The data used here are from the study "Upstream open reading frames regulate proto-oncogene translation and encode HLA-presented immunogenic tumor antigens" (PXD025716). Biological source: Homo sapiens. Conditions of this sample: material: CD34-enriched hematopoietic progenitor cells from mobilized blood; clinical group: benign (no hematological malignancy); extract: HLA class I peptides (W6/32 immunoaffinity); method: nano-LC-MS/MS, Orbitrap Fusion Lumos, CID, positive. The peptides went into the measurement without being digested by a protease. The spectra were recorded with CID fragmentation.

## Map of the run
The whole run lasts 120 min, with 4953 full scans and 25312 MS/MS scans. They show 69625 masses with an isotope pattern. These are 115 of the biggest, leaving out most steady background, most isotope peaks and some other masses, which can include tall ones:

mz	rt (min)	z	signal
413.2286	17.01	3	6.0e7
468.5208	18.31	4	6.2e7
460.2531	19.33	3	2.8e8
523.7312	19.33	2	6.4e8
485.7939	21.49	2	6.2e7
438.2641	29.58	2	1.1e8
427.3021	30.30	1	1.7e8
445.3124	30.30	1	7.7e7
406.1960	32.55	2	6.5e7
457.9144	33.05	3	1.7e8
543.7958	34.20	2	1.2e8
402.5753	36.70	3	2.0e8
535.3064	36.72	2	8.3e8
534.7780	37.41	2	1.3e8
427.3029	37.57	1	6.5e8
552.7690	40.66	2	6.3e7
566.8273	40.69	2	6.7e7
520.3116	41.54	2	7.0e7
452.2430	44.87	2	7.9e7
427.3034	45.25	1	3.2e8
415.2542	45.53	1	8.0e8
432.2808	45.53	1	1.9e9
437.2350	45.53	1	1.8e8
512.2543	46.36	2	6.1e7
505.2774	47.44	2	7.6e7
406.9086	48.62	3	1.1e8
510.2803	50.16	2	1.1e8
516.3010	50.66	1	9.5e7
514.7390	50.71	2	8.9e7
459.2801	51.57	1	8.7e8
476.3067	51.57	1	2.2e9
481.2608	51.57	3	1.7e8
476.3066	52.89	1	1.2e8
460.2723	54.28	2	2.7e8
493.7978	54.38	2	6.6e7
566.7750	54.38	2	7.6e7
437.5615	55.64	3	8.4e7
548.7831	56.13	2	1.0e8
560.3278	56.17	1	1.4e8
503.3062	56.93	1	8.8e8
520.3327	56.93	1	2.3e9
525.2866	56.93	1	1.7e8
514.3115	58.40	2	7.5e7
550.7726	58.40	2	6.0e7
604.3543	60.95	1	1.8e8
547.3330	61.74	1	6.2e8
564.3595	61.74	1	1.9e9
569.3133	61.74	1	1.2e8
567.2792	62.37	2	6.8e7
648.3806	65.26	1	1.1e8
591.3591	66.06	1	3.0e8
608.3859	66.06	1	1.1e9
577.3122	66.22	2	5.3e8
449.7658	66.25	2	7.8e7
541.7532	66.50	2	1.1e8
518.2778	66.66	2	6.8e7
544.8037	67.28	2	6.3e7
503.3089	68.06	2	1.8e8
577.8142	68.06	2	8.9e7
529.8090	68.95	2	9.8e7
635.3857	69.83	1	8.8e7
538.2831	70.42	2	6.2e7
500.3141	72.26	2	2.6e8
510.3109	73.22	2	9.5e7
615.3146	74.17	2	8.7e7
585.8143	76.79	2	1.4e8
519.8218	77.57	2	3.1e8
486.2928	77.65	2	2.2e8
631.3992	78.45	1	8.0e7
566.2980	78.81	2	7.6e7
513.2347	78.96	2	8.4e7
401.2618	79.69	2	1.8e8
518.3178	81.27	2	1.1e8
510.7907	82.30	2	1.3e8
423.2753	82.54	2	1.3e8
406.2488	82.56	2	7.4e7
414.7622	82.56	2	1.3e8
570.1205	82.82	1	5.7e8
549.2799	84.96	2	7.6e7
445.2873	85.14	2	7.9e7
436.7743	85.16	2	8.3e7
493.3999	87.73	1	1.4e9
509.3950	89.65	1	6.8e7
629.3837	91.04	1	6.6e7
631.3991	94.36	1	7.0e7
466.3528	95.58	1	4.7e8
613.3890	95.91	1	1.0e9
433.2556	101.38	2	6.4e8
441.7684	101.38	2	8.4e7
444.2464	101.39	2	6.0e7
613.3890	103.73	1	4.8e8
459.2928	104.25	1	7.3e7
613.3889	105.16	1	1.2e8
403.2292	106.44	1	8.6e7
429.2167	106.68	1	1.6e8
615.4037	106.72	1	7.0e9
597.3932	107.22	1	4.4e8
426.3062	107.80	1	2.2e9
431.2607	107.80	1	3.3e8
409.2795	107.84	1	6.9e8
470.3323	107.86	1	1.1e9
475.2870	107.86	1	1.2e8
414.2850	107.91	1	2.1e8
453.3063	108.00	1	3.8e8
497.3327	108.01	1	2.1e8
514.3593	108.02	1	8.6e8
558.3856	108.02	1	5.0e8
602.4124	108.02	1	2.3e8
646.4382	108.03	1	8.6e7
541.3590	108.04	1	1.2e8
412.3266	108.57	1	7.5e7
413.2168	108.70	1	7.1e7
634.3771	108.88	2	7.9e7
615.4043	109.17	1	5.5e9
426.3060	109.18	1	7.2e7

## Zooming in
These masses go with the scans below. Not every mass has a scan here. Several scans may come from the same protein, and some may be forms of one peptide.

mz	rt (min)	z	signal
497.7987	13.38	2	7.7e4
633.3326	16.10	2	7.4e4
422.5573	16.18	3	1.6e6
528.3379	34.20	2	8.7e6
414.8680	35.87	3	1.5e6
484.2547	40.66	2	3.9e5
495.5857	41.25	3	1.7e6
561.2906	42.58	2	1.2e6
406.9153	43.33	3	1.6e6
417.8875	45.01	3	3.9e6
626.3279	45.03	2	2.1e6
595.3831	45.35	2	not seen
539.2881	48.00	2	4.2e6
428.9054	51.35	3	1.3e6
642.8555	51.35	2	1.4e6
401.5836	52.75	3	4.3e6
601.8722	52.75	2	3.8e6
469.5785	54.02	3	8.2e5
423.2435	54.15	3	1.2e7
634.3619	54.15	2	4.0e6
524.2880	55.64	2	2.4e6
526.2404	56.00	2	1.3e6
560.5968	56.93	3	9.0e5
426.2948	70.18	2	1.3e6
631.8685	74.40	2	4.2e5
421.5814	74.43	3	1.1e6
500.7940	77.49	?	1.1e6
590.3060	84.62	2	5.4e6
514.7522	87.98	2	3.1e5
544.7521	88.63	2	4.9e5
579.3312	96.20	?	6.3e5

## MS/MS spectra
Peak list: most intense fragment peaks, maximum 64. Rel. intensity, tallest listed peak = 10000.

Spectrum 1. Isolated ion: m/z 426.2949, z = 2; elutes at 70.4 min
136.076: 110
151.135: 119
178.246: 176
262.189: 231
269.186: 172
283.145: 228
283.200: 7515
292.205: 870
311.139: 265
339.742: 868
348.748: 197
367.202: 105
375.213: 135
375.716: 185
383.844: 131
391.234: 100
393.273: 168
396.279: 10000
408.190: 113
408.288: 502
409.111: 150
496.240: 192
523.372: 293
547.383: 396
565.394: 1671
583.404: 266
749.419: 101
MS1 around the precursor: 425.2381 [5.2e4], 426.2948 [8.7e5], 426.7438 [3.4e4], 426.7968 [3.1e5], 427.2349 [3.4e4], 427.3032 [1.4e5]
Potential peptides: no reliable match

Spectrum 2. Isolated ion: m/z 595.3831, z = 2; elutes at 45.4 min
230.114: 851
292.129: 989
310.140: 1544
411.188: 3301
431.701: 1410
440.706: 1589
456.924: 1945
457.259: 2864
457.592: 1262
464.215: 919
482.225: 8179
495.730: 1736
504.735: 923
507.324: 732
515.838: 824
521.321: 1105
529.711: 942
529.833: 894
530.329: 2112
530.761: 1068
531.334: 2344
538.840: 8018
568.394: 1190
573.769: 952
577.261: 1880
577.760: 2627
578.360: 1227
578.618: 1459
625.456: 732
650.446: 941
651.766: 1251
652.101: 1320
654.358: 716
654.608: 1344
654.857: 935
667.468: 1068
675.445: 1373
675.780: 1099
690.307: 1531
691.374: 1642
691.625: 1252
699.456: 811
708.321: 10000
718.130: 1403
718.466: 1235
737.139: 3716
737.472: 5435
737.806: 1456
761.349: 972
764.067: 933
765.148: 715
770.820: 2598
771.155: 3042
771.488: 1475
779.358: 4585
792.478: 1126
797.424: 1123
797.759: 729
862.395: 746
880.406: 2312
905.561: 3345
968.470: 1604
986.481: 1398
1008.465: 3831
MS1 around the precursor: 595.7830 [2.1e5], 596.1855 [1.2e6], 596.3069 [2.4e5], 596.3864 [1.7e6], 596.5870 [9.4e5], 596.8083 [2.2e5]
Potential peptides:
- KRIIRPFFL [90%]
Source protein: Receptor expression-enhancing protein 5 (REEP5, Q00765)
Interpreted peaks:
y7	905.561
y8^2	531.334
y6	792.478
b8-NH3^2	521.321
b5	667.468
b5-NH3	650.446
b8^2	529.833
Apparently also in the isolation window: QESSYIATQY, charge 2, m/z 595.27; its peaks: y2 310.140, y3 411.188, y4 482.225, b6 708.321, b7 779.358, b8 880.406, b9 1008.465

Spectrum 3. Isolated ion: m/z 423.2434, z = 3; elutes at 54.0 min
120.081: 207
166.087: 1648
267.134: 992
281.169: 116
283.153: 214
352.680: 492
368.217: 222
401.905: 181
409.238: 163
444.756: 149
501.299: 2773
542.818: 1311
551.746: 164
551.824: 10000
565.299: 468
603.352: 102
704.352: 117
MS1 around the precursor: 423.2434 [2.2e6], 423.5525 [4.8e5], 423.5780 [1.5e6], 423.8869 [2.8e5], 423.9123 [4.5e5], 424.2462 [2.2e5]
Potential peptides:
- GRFGTKGLAITF [90%]
Source protein: ATP-dependent RNA helicase DDX39A (DDX39A, O00148) (or a close relative)
Interpreted peaks:
b11^2	551.824
b10^2	501.299
y1	166.087
b11-H2O^2	542.818
y2	267.134
imm. F	120.081
b8^2	409.238
b9^2	444.756
y6-H2O	603.352

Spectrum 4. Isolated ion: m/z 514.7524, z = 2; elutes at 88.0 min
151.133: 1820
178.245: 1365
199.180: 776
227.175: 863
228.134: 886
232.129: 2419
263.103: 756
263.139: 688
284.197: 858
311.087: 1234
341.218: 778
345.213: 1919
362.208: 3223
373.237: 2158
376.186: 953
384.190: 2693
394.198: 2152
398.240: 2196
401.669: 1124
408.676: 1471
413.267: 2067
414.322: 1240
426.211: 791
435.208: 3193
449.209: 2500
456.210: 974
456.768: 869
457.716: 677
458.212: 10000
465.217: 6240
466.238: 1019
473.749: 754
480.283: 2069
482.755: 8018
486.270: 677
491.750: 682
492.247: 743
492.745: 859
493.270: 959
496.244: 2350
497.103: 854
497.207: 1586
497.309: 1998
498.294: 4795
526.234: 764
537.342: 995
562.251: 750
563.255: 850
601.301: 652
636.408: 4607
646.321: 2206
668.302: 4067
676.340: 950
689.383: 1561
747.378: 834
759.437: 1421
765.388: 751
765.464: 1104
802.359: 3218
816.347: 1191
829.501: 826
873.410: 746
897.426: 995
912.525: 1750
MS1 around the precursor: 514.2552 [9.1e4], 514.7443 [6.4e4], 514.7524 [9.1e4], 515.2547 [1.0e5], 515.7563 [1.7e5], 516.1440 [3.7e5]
Potential peptides: not identified

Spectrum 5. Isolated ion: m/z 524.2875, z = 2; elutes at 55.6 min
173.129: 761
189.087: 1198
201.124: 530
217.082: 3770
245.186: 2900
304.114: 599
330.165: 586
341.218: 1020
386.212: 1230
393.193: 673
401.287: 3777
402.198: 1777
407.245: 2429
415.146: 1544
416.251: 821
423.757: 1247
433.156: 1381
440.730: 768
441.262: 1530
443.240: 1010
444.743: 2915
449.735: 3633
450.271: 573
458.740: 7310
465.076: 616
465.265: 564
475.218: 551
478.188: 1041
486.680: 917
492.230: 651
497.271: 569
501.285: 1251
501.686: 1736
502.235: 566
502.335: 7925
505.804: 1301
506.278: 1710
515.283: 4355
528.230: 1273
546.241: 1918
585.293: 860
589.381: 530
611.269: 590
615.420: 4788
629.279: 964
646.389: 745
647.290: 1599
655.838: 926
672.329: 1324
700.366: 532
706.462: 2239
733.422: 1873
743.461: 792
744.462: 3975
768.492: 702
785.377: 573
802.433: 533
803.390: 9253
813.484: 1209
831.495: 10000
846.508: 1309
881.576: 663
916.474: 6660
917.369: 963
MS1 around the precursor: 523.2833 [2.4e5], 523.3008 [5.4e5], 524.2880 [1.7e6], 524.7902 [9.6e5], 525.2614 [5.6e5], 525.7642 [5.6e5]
Potential peptides:
- SESELTRLL [99%]
Source protein: Nucleolar transcription factor 1 (UBTF, P17480)
Interpreted peaks:
y7	831.495
b7	803.390
y4	502.335
b8^2	458.740
b8	916.474
y5	615.420
precursor-H2O^2	515.283
y6	744.462
y3	401.287
b2	217.082
b8-H2O^2	449.735
y2	245.186
y7-H2O^2	407.245
b5	546.241
b7^2	402.198
b6	647.290
b4-H2O	415.146
b4	433.156
b5-H2O	528.230
y7-H2O	813.484
a2	189.087
b6-H2O	629.279
y7^2	416.251
b7-H2O^2	393.193
b3	304.114
int(SEL)	330.165
b7-H2O	785.377

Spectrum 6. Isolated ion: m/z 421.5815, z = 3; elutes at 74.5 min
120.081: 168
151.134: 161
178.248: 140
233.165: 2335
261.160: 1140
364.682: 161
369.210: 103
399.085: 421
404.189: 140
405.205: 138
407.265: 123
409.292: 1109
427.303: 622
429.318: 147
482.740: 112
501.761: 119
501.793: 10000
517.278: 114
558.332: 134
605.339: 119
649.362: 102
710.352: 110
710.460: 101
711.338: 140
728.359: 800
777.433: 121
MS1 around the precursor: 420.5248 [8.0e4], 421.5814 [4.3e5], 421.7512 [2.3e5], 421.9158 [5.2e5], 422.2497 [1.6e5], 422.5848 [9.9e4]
Potential peptides:
- FIPKFITHLF [90%]
Source protein: Vacuolar protein sorting-associated protein 53 homolog (VPS53, Q5VIR6)
Interpreted peaks:
y8^2	501.793
a2	233.165
b2	261.160
imm. F	120.081
y9^2	558.332
y6	777.433
y4	517.278

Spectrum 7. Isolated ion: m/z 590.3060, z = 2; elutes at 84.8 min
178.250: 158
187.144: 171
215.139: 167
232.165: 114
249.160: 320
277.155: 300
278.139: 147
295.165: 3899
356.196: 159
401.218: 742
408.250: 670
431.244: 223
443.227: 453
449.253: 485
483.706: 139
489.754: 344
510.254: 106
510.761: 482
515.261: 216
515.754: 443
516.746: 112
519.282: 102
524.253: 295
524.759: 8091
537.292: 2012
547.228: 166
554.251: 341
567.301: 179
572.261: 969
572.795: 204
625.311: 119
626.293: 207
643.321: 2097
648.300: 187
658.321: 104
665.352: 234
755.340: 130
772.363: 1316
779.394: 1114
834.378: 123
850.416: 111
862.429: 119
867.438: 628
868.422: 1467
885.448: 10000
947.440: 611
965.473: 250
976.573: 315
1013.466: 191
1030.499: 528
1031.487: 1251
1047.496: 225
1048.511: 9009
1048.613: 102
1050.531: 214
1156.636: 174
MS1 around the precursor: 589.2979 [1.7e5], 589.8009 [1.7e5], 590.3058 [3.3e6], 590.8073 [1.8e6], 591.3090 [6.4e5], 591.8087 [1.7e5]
Potential peptides:
- TLWNQELYI [99%]
Source protein: G-patch domain and KOW motifs-containing protein (GPKOW, Q92917)
Interpreted peaks:
b7	885.448
b8	1048.511
y2	295.165
b5	643.321
y4	537.292
b7-NH3	868.422
b6	772.363
b8-NH3	1031.487
y6	779.394
b3	401.218
y3	408.250
b7-H2O	867.438
b8-H2O	1030.499
y2-H2O	277.155
y7	965.473
y5	665.352
b4	515.261
b5-NH3	626.293
a2	187.144
b2	215.139
b6-NH3	755.340
b5-H2O	625.311
y4-H2O	519.282

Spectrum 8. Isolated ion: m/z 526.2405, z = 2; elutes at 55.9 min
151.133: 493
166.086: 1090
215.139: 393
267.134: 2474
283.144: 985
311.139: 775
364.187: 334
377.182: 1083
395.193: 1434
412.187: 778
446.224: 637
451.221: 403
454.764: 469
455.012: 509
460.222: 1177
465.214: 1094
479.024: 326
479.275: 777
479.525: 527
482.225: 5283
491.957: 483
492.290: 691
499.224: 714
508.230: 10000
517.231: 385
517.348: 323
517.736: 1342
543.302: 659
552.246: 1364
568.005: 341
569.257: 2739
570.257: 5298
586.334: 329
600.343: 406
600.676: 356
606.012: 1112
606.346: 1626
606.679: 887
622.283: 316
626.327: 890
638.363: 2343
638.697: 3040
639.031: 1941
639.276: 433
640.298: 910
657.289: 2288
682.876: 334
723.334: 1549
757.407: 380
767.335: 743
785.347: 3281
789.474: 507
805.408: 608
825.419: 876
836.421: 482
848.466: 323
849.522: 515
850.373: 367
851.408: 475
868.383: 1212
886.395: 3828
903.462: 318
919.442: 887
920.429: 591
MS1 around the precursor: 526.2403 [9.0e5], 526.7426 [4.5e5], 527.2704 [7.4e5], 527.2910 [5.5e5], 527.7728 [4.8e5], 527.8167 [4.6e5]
Potential peptides:
- YFTASSGATF [99%]
Source protein: Regulator of microtubule dynamics protein 3 (RMDN3, Q96TC7)
Interpreted peaks:
b5	570.257
y5	482.225
b9	886.395
b8	785.347
y6	569.257
y2	267.134
b6	657.289
y8-H2O	723.334
y4	395.193
b5-H2O	552.246
b9-H2O	868.383
b4-H2O	465.214
y1	166.086
y4-H2O	377.182
a2	283.144
y7	640.298
b3	412.187
b2	311.139
b8-H2O	767.335
b6-H2O	639.276
precursor-H2O^2	517.231
y7-H2O	622.283

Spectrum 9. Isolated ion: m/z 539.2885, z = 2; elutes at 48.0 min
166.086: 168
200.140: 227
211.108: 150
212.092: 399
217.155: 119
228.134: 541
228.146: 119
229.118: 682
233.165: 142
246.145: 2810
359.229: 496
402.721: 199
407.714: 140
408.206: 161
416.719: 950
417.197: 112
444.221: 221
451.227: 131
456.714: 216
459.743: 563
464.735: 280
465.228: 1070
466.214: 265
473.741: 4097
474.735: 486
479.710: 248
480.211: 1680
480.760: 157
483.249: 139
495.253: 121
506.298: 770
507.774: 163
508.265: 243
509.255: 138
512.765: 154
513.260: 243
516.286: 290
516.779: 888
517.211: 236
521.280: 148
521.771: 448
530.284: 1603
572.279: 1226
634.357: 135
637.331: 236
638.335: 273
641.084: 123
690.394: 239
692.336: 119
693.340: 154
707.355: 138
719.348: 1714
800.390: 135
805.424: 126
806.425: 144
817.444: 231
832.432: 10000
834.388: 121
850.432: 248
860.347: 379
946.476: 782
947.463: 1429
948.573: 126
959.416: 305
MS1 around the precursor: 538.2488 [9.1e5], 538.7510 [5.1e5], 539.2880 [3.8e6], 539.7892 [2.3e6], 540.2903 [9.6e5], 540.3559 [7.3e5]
Potential peptides:
- ARSEQFINL [99%]
Source protein: Calpain-1 catalytic subunit (CAPN1, P07384)
Interpreted peaks:
b7	832.432
b8^2	473.741
y2	246.145
b6	719.348
precursor-H2O^2	530.284
b5	572.279
b8-NH3^2	465.228
b7^2	416.719
b8	946.476
y4	506.298
y2-NH3	229.118
y2-H2O	228.134
y3	359.229
b8-H2O^2	464.735
y7	850.432
b4	444.221
b7-NH3^2	408.206
b7-H2O^2	407.714
y5	634.357
y8-NH3^2	495.253
b2	228.146

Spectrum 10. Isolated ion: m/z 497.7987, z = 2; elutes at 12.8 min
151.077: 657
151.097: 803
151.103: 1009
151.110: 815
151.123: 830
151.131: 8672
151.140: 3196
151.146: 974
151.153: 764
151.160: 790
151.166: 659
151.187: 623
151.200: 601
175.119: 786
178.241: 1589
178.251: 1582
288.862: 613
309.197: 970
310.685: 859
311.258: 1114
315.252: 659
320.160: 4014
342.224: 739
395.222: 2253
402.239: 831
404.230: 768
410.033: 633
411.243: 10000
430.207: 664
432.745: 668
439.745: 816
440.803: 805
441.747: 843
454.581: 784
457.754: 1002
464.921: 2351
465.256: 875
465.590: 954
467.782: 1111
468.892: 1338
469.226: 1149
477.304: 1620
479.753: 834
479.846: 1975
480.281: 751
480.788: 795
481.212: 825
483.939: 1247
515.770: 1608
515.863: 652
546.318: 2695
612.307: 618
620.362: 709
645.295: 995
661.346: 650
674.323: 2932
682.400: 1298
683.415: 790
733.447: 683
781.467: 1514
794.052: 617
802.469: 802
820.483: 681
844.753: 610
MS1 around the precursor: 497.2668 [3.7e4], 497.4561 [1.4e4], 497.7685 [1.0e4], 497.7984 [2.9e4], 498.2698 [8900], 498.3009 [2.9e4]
Potential peptides:
- GRVGHLLSR [90%]
Source protein: G-patch domain and KOW motifs-containing protein (GPKOW, Q92917)
Interpreted peaks:
y7	781.467
y6	682.400
b6^2	310.685
b8-H2O	802.469
y1	175.119
b6	620.362
b7	733.447
b8	820.483

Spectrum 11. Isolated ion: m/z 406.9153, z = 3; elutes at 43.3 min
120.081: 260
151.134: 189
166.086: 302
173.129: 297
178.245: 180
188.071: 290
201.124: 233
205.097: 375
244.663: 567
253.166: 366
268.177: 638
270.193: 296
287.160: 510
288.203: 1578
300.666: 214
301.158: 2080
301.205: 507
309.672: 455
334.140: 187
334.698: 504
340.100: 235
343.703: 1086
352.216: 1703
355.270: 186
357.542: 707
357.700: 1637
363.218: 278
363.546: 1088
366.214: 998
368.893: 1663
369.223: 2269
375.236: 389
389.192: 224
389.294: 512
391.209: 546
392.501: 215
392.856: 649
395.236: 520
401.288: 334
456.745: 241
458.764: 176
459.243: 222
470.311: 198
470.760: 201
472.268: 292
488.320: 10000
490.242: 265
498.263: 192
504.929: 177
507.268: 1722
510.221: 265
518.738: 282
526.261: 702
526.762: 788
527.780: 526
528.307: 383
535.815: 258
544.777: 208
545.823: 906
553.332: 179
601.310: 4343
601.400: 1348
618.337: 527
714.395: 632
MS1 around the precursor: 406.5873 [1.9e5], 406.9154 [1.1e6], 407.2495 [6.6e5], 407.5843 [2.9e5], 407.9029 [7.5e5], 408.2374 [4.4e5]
Potential peptides:
- KRFGEISLRL [99%]
Source protein: Putative RNA-binding protein 15B (RBM15B, Q8NDT2)
Interpreted peaks:
y4	488.320
b5-NH3	601.310
b5-NH3^2	301.158
b6-NH3^2	357.700
y2	288.203
y5	601.400
b6^2	366.214
y9^2	545.823
b2-NH3	268.177
b6-NH3	714.395
y4^2	244.663
b5	618.337
y5^2	301.205
b5^2	309.672
int(FG)	205.097
y3	401.288
int(IS-CO)	173.129
y2-H2O	270.193
b4-NH3	472.268
int(RFGE)	490.242
imm. F	120.081
int(IS)	201.124
b5-H2O^2	300.666
y4-H2O	470.311
int(FGE)	334.140
y8-H2O^2	458.764

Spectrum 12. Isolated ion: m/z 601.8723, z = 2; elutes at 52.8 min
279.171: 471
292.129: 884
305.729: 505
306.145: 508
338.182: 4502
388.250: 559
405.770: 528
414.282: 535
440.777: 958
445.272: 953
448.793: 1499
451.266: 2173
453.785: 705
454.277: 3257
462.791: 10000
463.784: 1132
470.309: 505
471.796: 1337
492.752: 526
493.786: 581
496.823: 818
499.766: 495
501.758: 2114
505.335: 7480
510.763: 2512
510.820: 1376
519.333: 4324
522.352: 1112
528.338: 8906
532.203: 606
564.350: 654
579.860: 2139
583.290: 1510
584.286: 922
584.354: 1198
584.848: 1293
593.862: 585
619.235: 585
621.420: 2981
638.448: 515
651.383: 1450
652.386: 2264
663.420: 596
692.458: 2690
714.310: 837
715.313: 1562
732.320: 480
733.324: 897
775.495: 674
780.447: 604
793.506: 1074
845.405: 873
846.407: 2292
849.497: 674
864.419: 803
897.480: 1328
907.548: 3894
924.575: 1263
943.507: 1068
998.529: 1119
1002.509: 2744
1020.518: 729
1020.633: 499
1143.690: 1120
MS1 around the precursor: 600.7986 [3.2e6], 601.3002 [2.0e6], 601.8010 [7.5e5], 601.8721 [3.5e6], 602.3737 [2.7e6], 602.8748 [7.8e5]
Potential peptides:
- RRILVATNLF [90%]
Source protein: ATP-dependent RNA helicase DDX39A (DDX39A, O00148) (or a close relative)
Interpreted peaks:
b8^2	462.791
b9^2	519.333
b8-NH3	907.548
b8-NH3^2	454.277
b5-NH3	621.420
b6-NH3	692.458
b9-NH3^2	510.820
b8	924.575
b4-NH3	522.352
b7-NH3	793.506
b8-H2O^2	453.785
b7^2	405.770
b5	638.448
b9-NH3	1020.633
y2	279.171

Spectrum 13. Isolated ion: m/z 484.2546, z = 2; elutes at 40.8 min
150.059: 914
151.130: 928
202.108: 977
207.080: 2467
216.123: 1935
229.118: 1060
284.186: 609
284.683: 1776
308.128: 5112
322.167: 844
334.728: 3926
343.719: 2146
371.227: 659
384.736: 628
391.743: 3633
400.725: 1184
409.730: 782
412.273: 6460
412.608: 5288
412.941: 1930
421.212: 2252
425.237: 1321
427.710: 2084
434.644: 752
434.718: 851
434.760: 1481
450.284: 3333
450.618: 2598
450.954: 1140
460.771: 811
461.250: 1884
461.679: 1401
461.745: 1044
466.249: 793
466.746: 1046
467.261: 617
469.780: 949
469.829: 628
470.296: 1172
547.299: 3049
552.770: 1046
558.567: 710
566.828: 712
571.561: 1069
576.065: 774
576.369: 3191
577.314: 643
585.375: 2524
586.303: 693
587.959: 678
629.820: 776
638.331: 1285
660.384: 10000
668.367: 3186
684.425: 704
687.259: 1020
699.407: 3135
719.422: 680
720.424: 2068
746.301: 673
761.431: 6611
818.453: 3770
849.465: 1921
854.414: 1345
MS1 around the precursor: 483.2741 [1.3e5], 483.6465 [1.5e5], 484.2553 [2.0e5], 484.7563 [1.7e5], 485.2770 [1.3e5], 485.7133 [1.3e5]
Potential peptides:
- GRAYVITGM [99%]
Source protein: Rab GTPase-activating protein 1-like (RABGAP1L, Q5R372)
Interpreted peaks:
b6	660.384
b7	761.431
y3	308.128
b8	818.453
b5	547.299
y2	207.080
y4	421.212
b8-H2O^2	400.725
y1	150.059
b8^2	409.730
int(VITG)	371.227

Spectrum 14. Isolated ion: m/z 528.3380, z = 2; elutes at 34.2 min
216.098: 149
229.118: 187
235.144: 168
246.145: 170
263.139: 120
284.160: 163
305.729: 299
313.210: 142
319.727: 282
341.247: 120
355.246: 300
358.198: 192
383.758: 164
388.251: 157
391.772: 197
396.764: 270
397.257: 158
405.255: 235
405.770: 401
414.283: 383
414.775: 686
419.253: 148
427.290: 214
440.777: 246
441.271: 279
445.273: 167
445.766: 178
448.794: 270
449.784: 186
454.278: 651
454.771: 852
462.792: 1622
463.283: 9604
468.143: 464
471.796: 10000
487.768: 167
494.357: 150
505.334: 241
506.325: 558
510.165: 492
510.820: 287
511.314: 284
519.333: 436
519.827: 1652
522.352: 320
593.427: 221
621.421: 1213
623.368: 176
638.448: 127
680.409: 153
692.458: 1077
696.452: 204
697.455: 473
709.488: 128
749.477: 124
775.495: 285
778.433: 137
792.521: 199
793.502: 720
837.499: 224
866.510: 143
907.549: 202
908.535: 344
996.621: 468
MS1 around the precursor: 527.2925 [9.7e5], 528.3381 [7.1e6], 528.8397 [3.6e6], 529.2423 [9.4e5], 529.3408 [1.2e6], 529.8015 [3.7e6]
Relative to scan 12, the neutral mass is about 147.07 Da lighter. Shared peaks include scan 12's b5, b7^2 and b8^2.
Potential peptides:
- RRILVATNL [99%]
Source protein: ATP-dependent RNA helicase DDX39A (DDX39A, O00148) (or a close relative)
Interpreted peaks:
precursor-NH3^2	519.827
b8^2	462.792
b5-NH3	621.421
b6-NH3	692.458
b7-NH3	793.502
b8-NH3^2	454.278
precursor-H2O^2	519.333
b7^2	405.770
b4-NH3	522.352
b6^2	355.246
b5^2	319.727
b7-H2O^2	396.764
b8-NH3	907.549
b7-H2O	792.521
y2-NH3	229.118
y2	246.145
b7-NH3^2	397.257
b2	313.210
b6	709.488
b5	638.448

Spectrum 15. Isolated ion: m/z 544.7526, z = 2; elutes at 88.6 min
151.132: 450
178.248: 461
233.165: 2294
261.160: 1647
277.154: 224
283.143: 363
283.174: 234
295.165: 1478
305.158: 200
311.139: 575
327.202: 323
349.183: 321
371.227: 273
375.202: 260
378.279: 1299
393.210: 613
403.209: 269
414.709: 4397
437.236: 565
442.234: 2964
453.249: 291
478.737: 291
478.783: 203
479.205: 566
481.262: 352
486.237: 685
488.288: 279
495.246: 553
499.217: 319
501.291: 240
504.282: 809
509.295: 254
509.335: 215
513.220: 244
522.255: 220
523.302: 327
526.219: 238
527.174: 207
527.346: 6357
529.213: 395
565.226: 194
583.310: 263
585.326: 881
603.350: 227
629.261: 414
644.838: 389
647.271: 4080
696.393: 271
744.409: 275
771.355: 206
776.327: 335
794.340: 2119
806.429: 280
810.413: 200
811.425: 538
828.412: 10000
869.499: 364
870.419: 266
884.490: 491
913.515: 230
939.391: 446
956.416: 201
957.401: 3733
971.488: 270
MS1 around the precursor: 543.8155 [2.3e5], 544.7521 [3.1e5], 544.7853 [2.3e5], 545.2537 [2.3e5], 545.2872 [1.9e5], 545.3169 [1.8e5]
Potential peptides:
- SMVDDVFYI [99%]
Source protein: Conserved oligomeric Golgi complex subunit 4 (COG4, Q9H9E3)
Interpreted peaks:
b6	647.271
b8	957.401
y3	442.234
b7	794.340
y2	295.165
b8-H2O	939.391
b6-H2O	629.261
b7-H2O	776.327
y7	870.419
y2-H2O	277.154
y6	771.355

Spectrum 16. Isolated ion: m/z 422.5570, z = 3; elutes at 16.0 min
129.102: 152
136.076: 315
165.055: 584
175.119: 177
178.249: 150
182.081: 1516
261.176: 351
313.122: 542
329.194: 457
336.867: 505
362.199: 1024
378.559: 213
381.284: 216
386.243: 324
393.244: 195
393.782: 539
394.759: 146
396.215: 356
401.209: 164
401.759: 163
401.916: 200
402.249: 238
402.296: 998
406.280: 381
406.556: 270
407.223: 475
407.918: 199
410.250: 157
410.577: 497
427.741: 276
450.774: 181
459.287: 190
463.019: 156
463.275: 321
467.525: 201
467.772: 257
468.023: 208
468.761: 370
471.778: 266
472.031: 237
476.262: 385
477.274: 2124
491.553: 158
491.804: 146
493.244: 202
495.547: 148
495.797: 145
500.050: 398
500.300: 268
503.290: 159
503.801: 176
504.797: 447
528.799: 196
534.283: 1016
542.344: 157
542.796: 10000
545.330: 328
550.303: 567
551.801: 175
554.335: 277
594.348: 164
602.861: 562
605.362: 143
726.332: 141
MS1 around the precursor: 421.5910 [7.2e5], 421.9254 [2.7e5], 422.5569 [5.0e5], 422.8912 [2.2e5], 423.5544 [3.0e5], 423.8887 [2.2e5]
Potential peptides:
- KRFRHEVMY [90%]
Source protein: Ubiquitin carboxyl-terminal hydrolase 20 (USP20, Q9Y2K6)
Interpreted peaks:
b8^2	542.796
b7^2	477.274
y1	182.081
b8-NH3^2	534.283
y2	313.122
b7-NH3^2	468.761
imm. Y	136.076
b6^2	427.741

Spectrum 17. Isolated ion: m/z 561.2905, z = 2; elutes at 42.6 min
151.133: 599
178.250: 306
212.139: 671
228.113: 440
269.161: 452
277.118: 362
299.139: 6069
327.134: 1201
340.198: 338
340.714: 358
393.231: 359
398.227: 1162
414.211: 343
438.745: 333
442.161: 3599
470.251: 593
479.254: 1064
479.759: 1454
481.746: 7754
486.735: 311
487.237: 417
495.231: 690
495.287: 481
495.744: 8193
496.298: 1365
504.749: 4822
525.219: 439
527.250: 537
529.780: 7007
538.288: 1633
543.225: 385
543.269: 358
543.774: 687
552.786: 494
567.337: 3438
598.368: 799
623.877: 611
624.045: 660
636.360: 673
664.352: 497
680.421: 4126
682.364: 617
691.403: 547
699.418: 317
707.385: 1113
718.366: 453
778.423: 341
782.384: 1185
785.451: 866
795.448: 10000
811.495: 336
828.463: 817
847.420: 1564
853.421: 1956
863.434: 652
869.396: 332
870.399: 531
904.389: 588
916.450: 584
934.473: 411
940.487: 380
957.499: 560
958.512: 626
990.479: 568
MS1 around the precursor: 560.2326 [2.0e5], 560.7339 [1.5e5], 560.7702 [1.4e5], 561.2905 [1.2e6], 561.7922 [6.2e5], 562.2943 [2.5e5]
Potential peptides:
- YYDLARAHL [99%]
Source protein: Granulysin (GNLY, P22749)
Interpreted peaks:
y7	795.448
b8^2	495.744
a2	299.139
y6	680.421
b3	442.161
y5	567.337
b7	853.421
y8^2	479.759
y4	496.298
b2	327.134
b6	782.384
y7^2	398.227
y8	958.512
b8	990.479
y2	269.161
y6^2	340.714
y7-NH3	778.423
y3	340.198
b8-H2O^2	486.735
Apparently also in the isolation window: QRTVITEEF, charge 2, m/z 561.79; its peaks: y4 525.219, b5 598.368, b6 699.418, b7 828.463, b8 957.499

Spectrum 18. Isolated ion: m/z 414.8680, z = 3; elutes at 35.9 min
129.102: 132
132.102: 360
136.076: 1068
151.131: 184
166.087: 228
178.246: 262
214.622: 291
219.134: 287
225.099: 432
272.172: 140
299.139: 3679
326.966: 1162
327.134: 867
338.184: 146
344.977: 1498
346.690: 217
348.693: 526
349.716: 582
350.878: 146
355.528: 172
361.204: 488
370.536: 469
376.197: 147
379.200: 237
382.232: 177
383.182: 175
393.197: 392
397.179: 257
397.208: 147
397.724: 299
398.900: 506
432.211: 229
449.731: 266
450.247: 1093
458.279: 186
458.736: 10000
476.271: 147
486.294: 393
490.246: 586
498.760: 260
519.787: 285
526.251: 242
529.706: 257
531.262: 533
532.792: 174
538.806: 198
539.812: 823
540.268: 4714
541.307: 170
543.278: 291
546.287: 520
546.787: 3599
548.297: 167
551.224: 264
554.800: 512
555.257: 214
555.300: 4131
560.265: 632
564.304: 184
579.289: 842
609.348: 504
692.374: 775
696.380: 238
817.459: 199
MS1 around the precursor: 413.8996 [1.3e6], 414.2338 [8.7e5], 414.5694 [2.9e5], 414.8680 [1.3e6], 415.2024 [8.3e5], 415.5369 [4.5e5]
Potential peptides:
- YYSHLEGARF [99%]
Source protein: Nucleolar pre-ribosomal-associated protein 1 (URB1, O60287)
Interpreted peaks:
y8^2	458.736
y9^2	540.268
a2	299.139
y4	450.247
imm. Y	136.076
b2	327.134
y5	579.289
y6	692.374
y9-H2O^2	531.262
int(SH)	225.099
y8-H2O^2	449.731
b4	551.224
b6^2	397.179
y1	166.087
y6^2	346.690
y3-NH3	376.197
int(SHL)	338.184

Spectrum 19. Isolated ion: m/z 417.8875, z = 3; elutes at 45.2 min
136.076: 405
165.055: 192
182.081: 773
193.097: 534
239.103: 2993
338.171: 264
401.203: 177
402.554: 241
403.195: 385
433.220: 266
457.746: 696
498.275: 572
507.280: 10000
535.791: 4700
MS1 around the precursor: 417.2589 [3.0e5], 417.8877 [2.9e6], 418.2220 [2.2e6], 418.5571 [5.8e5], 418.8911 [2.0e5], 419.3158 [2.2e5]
Potential peptides:
- REFPDRLVGY [99%]
Source protein: Exostosin-2 (EXT2, Q93063)
Interpreted peaks:
b8^2	507.280
b9^2	535.791
y2	239.103
y1	182.081
b7^2	457.746
b8-H2O^2	498.275
imm. Y	136.076
b3	433.220
y3	338.171
b6^2	401.203

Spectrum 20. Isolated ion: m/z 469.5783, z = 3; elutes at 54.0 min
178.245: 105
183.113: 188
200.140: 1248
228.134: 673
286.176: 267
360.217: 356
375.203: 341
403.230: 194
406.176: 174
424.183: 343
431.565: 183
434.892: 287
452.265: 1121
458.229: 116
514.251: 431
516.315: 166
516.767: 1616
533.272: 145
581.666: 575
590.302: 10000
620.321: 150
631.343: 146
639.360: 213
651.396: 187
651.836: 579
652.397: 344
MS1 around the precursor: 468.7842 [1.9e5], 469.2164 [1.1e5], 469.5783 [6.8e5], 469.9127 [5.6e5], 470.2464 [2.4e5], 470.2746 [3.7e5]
Potential peptides:
- NLFGRGMDIERV [90%]
Source protein: ATP-dependent RNA helicase DDX39A (DDX39A, O00148) (or a close relative)
Interpreted peaks:
y10^2	590.302
y9^2	516.767
a2	200.140
b2	228.134
b3	375.203
y3	403.230
y11^3	431.565
y4	516.315
y5	631.343

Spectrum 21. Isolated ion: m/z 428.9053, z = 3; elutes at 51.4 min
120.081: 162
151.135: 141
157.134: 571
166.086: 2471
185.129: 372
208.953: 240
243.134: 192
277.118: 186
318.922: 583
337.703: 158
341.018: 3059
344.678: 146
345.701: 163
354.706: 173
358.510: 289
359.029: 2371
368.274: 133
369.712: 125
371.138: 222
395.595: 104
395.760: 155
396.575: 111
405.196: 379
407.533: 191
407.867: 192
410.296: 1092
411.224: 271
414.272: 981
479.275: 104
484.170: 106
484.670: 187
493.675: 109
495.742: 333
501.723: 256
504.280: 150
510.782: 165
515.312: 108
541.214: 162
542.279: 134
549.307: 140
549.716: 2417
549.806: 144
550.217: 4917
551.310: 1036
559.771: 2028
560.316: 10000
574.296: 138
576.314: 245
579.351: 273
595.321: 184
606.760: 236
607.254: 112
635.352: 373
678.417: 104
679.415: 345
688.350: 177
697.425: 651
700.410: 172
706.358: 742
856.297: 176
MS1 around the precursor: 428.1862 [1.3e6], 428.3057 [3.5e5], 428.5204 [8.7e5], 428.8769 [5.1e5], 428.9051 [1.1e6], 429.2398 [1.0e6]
Potential peptides:
- KYMPSVKVSVF [90%]
Source protein: ATP-dependent RNA helicase DDX39A (DDX39A, O00148)
Interpreted peaks:
b10^2	560.316
y1	166.086
b10-H2O^2	551.310
int(SVKV)	414.272
b6	706.358
b3-H2O	405.196
y5	579.351
b6-H2O	688.350
b9^2	510.782
imm. F	120.081
b6-H2O^2	344.678
y6	678.417

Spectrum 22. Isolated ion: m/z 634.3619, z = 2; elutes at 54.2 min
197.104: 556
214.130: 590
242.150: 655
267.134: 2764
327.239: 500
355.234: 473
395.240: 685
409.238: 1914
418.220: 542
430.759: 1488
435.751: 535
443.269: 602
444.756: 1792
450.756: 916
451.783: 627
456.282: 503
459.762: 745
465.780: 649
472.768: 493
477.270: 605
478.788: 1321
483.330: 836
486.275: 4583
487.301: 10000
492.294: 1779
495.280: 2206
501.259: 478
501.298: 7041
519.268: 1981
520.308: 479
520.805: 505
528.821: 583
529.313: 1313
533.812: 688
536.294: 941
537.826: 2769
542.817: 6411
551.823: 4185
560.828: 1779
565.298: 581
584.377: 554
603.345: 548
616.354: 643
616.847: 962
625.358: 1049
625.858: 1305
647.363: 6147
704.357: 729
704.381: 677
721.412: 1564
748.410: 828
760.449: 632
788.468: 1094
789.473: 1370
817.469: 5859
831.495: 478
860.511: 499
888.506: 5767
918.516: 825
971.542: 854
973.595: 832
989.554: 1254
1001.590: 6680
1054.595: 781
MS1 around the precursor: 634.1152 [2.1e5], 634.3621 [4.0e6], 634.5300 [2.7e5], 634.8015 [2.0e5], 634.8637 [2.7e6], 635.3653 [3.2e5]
The same neutral mass as scan 3, in a different charge state and at about the same time. Shared peaks include scan 3's b8^2, b9^2, b10^2, b11^2 and y2.
Potential peptides:
- GRFGTKGLAITF [99%]
Source protein: ATP-dependent RNA helicase DDX39A (DDX39A, O00148) (or a close relative)
Interpreted peaks:
b10^2	501.298
b10	1001.590
b11-H2O^2	542.817
b6	647.363
b8	817.469
b9	888.506
b11^2	551.823
y2	267.134
b5	519.268
b8^2	409.238
b9^2	444.756
b10-H2O^2	492.294
a8	789.473
precursor-H2O^2 isotope	625.858
precursor-H2O^2	625.358
a10	973.595
y10	1054.595
b7	704.381
int(GLA)	242.150
b2	214.130
b2-NH3	197.104
y6-H2O	603.345
b4	418.220
b9-H2O^2	435.751
a9	860.511
b5-H2O	501.259
int(GLAI)	355.234

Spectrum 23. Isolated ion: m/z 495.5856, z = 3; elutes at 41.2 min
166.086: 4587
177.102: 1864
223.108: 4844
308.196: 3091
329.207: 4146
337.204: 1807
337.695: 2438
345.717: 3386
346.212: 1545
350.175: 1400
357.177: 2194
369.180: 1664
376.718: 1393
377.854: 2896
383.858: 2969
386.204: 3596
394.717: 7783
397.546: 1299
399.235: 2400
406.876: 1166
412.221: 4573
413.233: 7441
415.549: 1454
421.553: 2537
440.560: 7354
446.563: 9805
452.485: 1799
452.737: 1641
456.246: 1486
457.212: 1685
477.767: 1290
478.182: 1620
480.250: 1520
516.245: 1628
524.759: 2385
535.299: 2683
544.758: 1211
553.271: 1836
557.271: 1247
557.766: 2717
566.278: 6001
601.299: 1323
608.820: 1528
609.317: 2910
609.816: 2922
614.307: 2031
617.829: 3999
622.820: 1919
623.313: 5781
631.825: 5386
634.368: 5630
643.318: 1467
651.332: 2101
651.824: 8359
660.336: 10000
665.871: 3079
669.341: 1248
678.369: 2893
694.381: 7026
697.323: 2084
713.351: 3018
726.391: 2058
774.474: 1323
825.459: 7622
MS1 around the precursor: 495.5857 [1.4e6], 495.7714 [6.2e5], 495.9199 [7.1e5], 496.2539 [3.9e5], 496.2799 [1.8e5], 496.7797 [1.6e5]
Potential peptides:
- RRFGRDMETIGF [99%]
Source protein: Calpain-1 catalytic subunit (CAPN1, P07384)
Interpreted peaks:
b11^2	660.336
b11-NH3^2	651.824
b6^2	394.717
y5	566.278
b10-NH3^2	623.313
b10^2	631.825
y2	223.108
y1	166.086
b6-NH3^2	386.204
b8^2	524.759
b11-H2O^2	651.332
y6	697.323
b10-H2O^2	622.820
b5^2	337.204
b8-NH3^2	516.245

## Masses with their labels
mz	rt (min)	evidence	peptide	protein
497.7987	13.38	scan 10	GRVGHLLSR	GPKOW
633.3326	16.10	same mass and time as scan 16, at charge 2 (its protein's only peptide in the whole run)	KRFRHEVMY	USP20 (rests on one peptide)
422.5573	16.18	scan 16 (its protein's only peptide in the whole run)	KRFRHEVMY	USP20 (rests on one peptide)
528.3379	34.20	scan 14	RRILVATNL	DDX39A (or a close relative)
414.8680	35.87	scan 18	YYSHLEGARF	URB1
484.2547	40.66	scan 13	GRAYVITGM	RABGAP1L
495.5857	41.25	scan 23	RRFGRDMETIGF	CAPN1
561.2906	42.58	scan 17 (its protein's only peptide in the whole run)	YYDLARAHL	GNLY (rests on one peptide)
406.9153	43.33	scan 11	KRFGEISLRL	RBM15B
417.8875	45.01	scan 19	REFPDRLVGY	EXT2
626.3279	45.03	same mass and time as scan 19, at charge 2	REFPDRLVGY	EXT2
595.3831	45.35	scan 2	KRIIRPFFL	REEP5
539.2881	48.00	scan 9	ARSEQFINL	CAPN1
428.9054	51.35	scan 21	KYMPSVKVSVF	DDX39A
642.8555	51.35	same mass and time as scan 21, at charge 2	KYMPSVKVSVF	DDX39A
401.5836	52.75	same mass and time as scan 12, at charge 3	RRILVATNLF	DDX39A (or a close relative)
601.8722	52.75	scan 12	RRILVATNLF	DDX39A (or a close relative)
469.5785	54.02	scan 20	NLFGRGMDIERV	DDX39A (or a close relative)
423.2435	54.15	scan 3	GRFGTKGLAITF	DDX39A (or a close relative)
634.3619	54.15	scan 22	GRFGTKGLAITF	DDX39A (or a close relative)
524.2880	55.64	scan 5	SESELTRLL	UBTF
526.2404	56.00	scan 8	YFTASSGATF	RMDN3
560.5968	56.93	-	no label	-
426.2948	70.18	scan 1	no label	-
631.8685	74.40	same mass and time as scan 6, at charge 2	FIPKFITHLF	VPS53
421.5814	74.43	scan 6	FIPKFITHLF	VPS53
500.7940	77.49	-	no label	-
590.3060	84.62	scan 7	TLWNQELYI	GPKOW
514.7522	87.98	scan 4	no label	-
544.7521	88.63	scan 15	SMVDDVFYI	COG4
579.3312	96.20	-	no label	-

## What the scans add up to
- Scans 3, 12, 14, 20, 21 and 22: 5 peptides of ATP-dependent RNA helicase DDX39A (DDX39A, O00148). These scans cover residues 137-147, 337-355 and 378-389 of its 427 residues. 4 of the peptides could also come from a close relative.
- Scans 7 and 10: 2 peptides of G-patch domain and KOW motifs-containing protein (GPKOW, Q92917). These scans cover residues 316-324 and 431-439 of its 476 residues.
- Scans 9 and 23: 2 peptides of Calpain-1 catalytic subunit (CAPN1, P07384). These scans cover residues 432-443 and 472-480 of its 714 residues.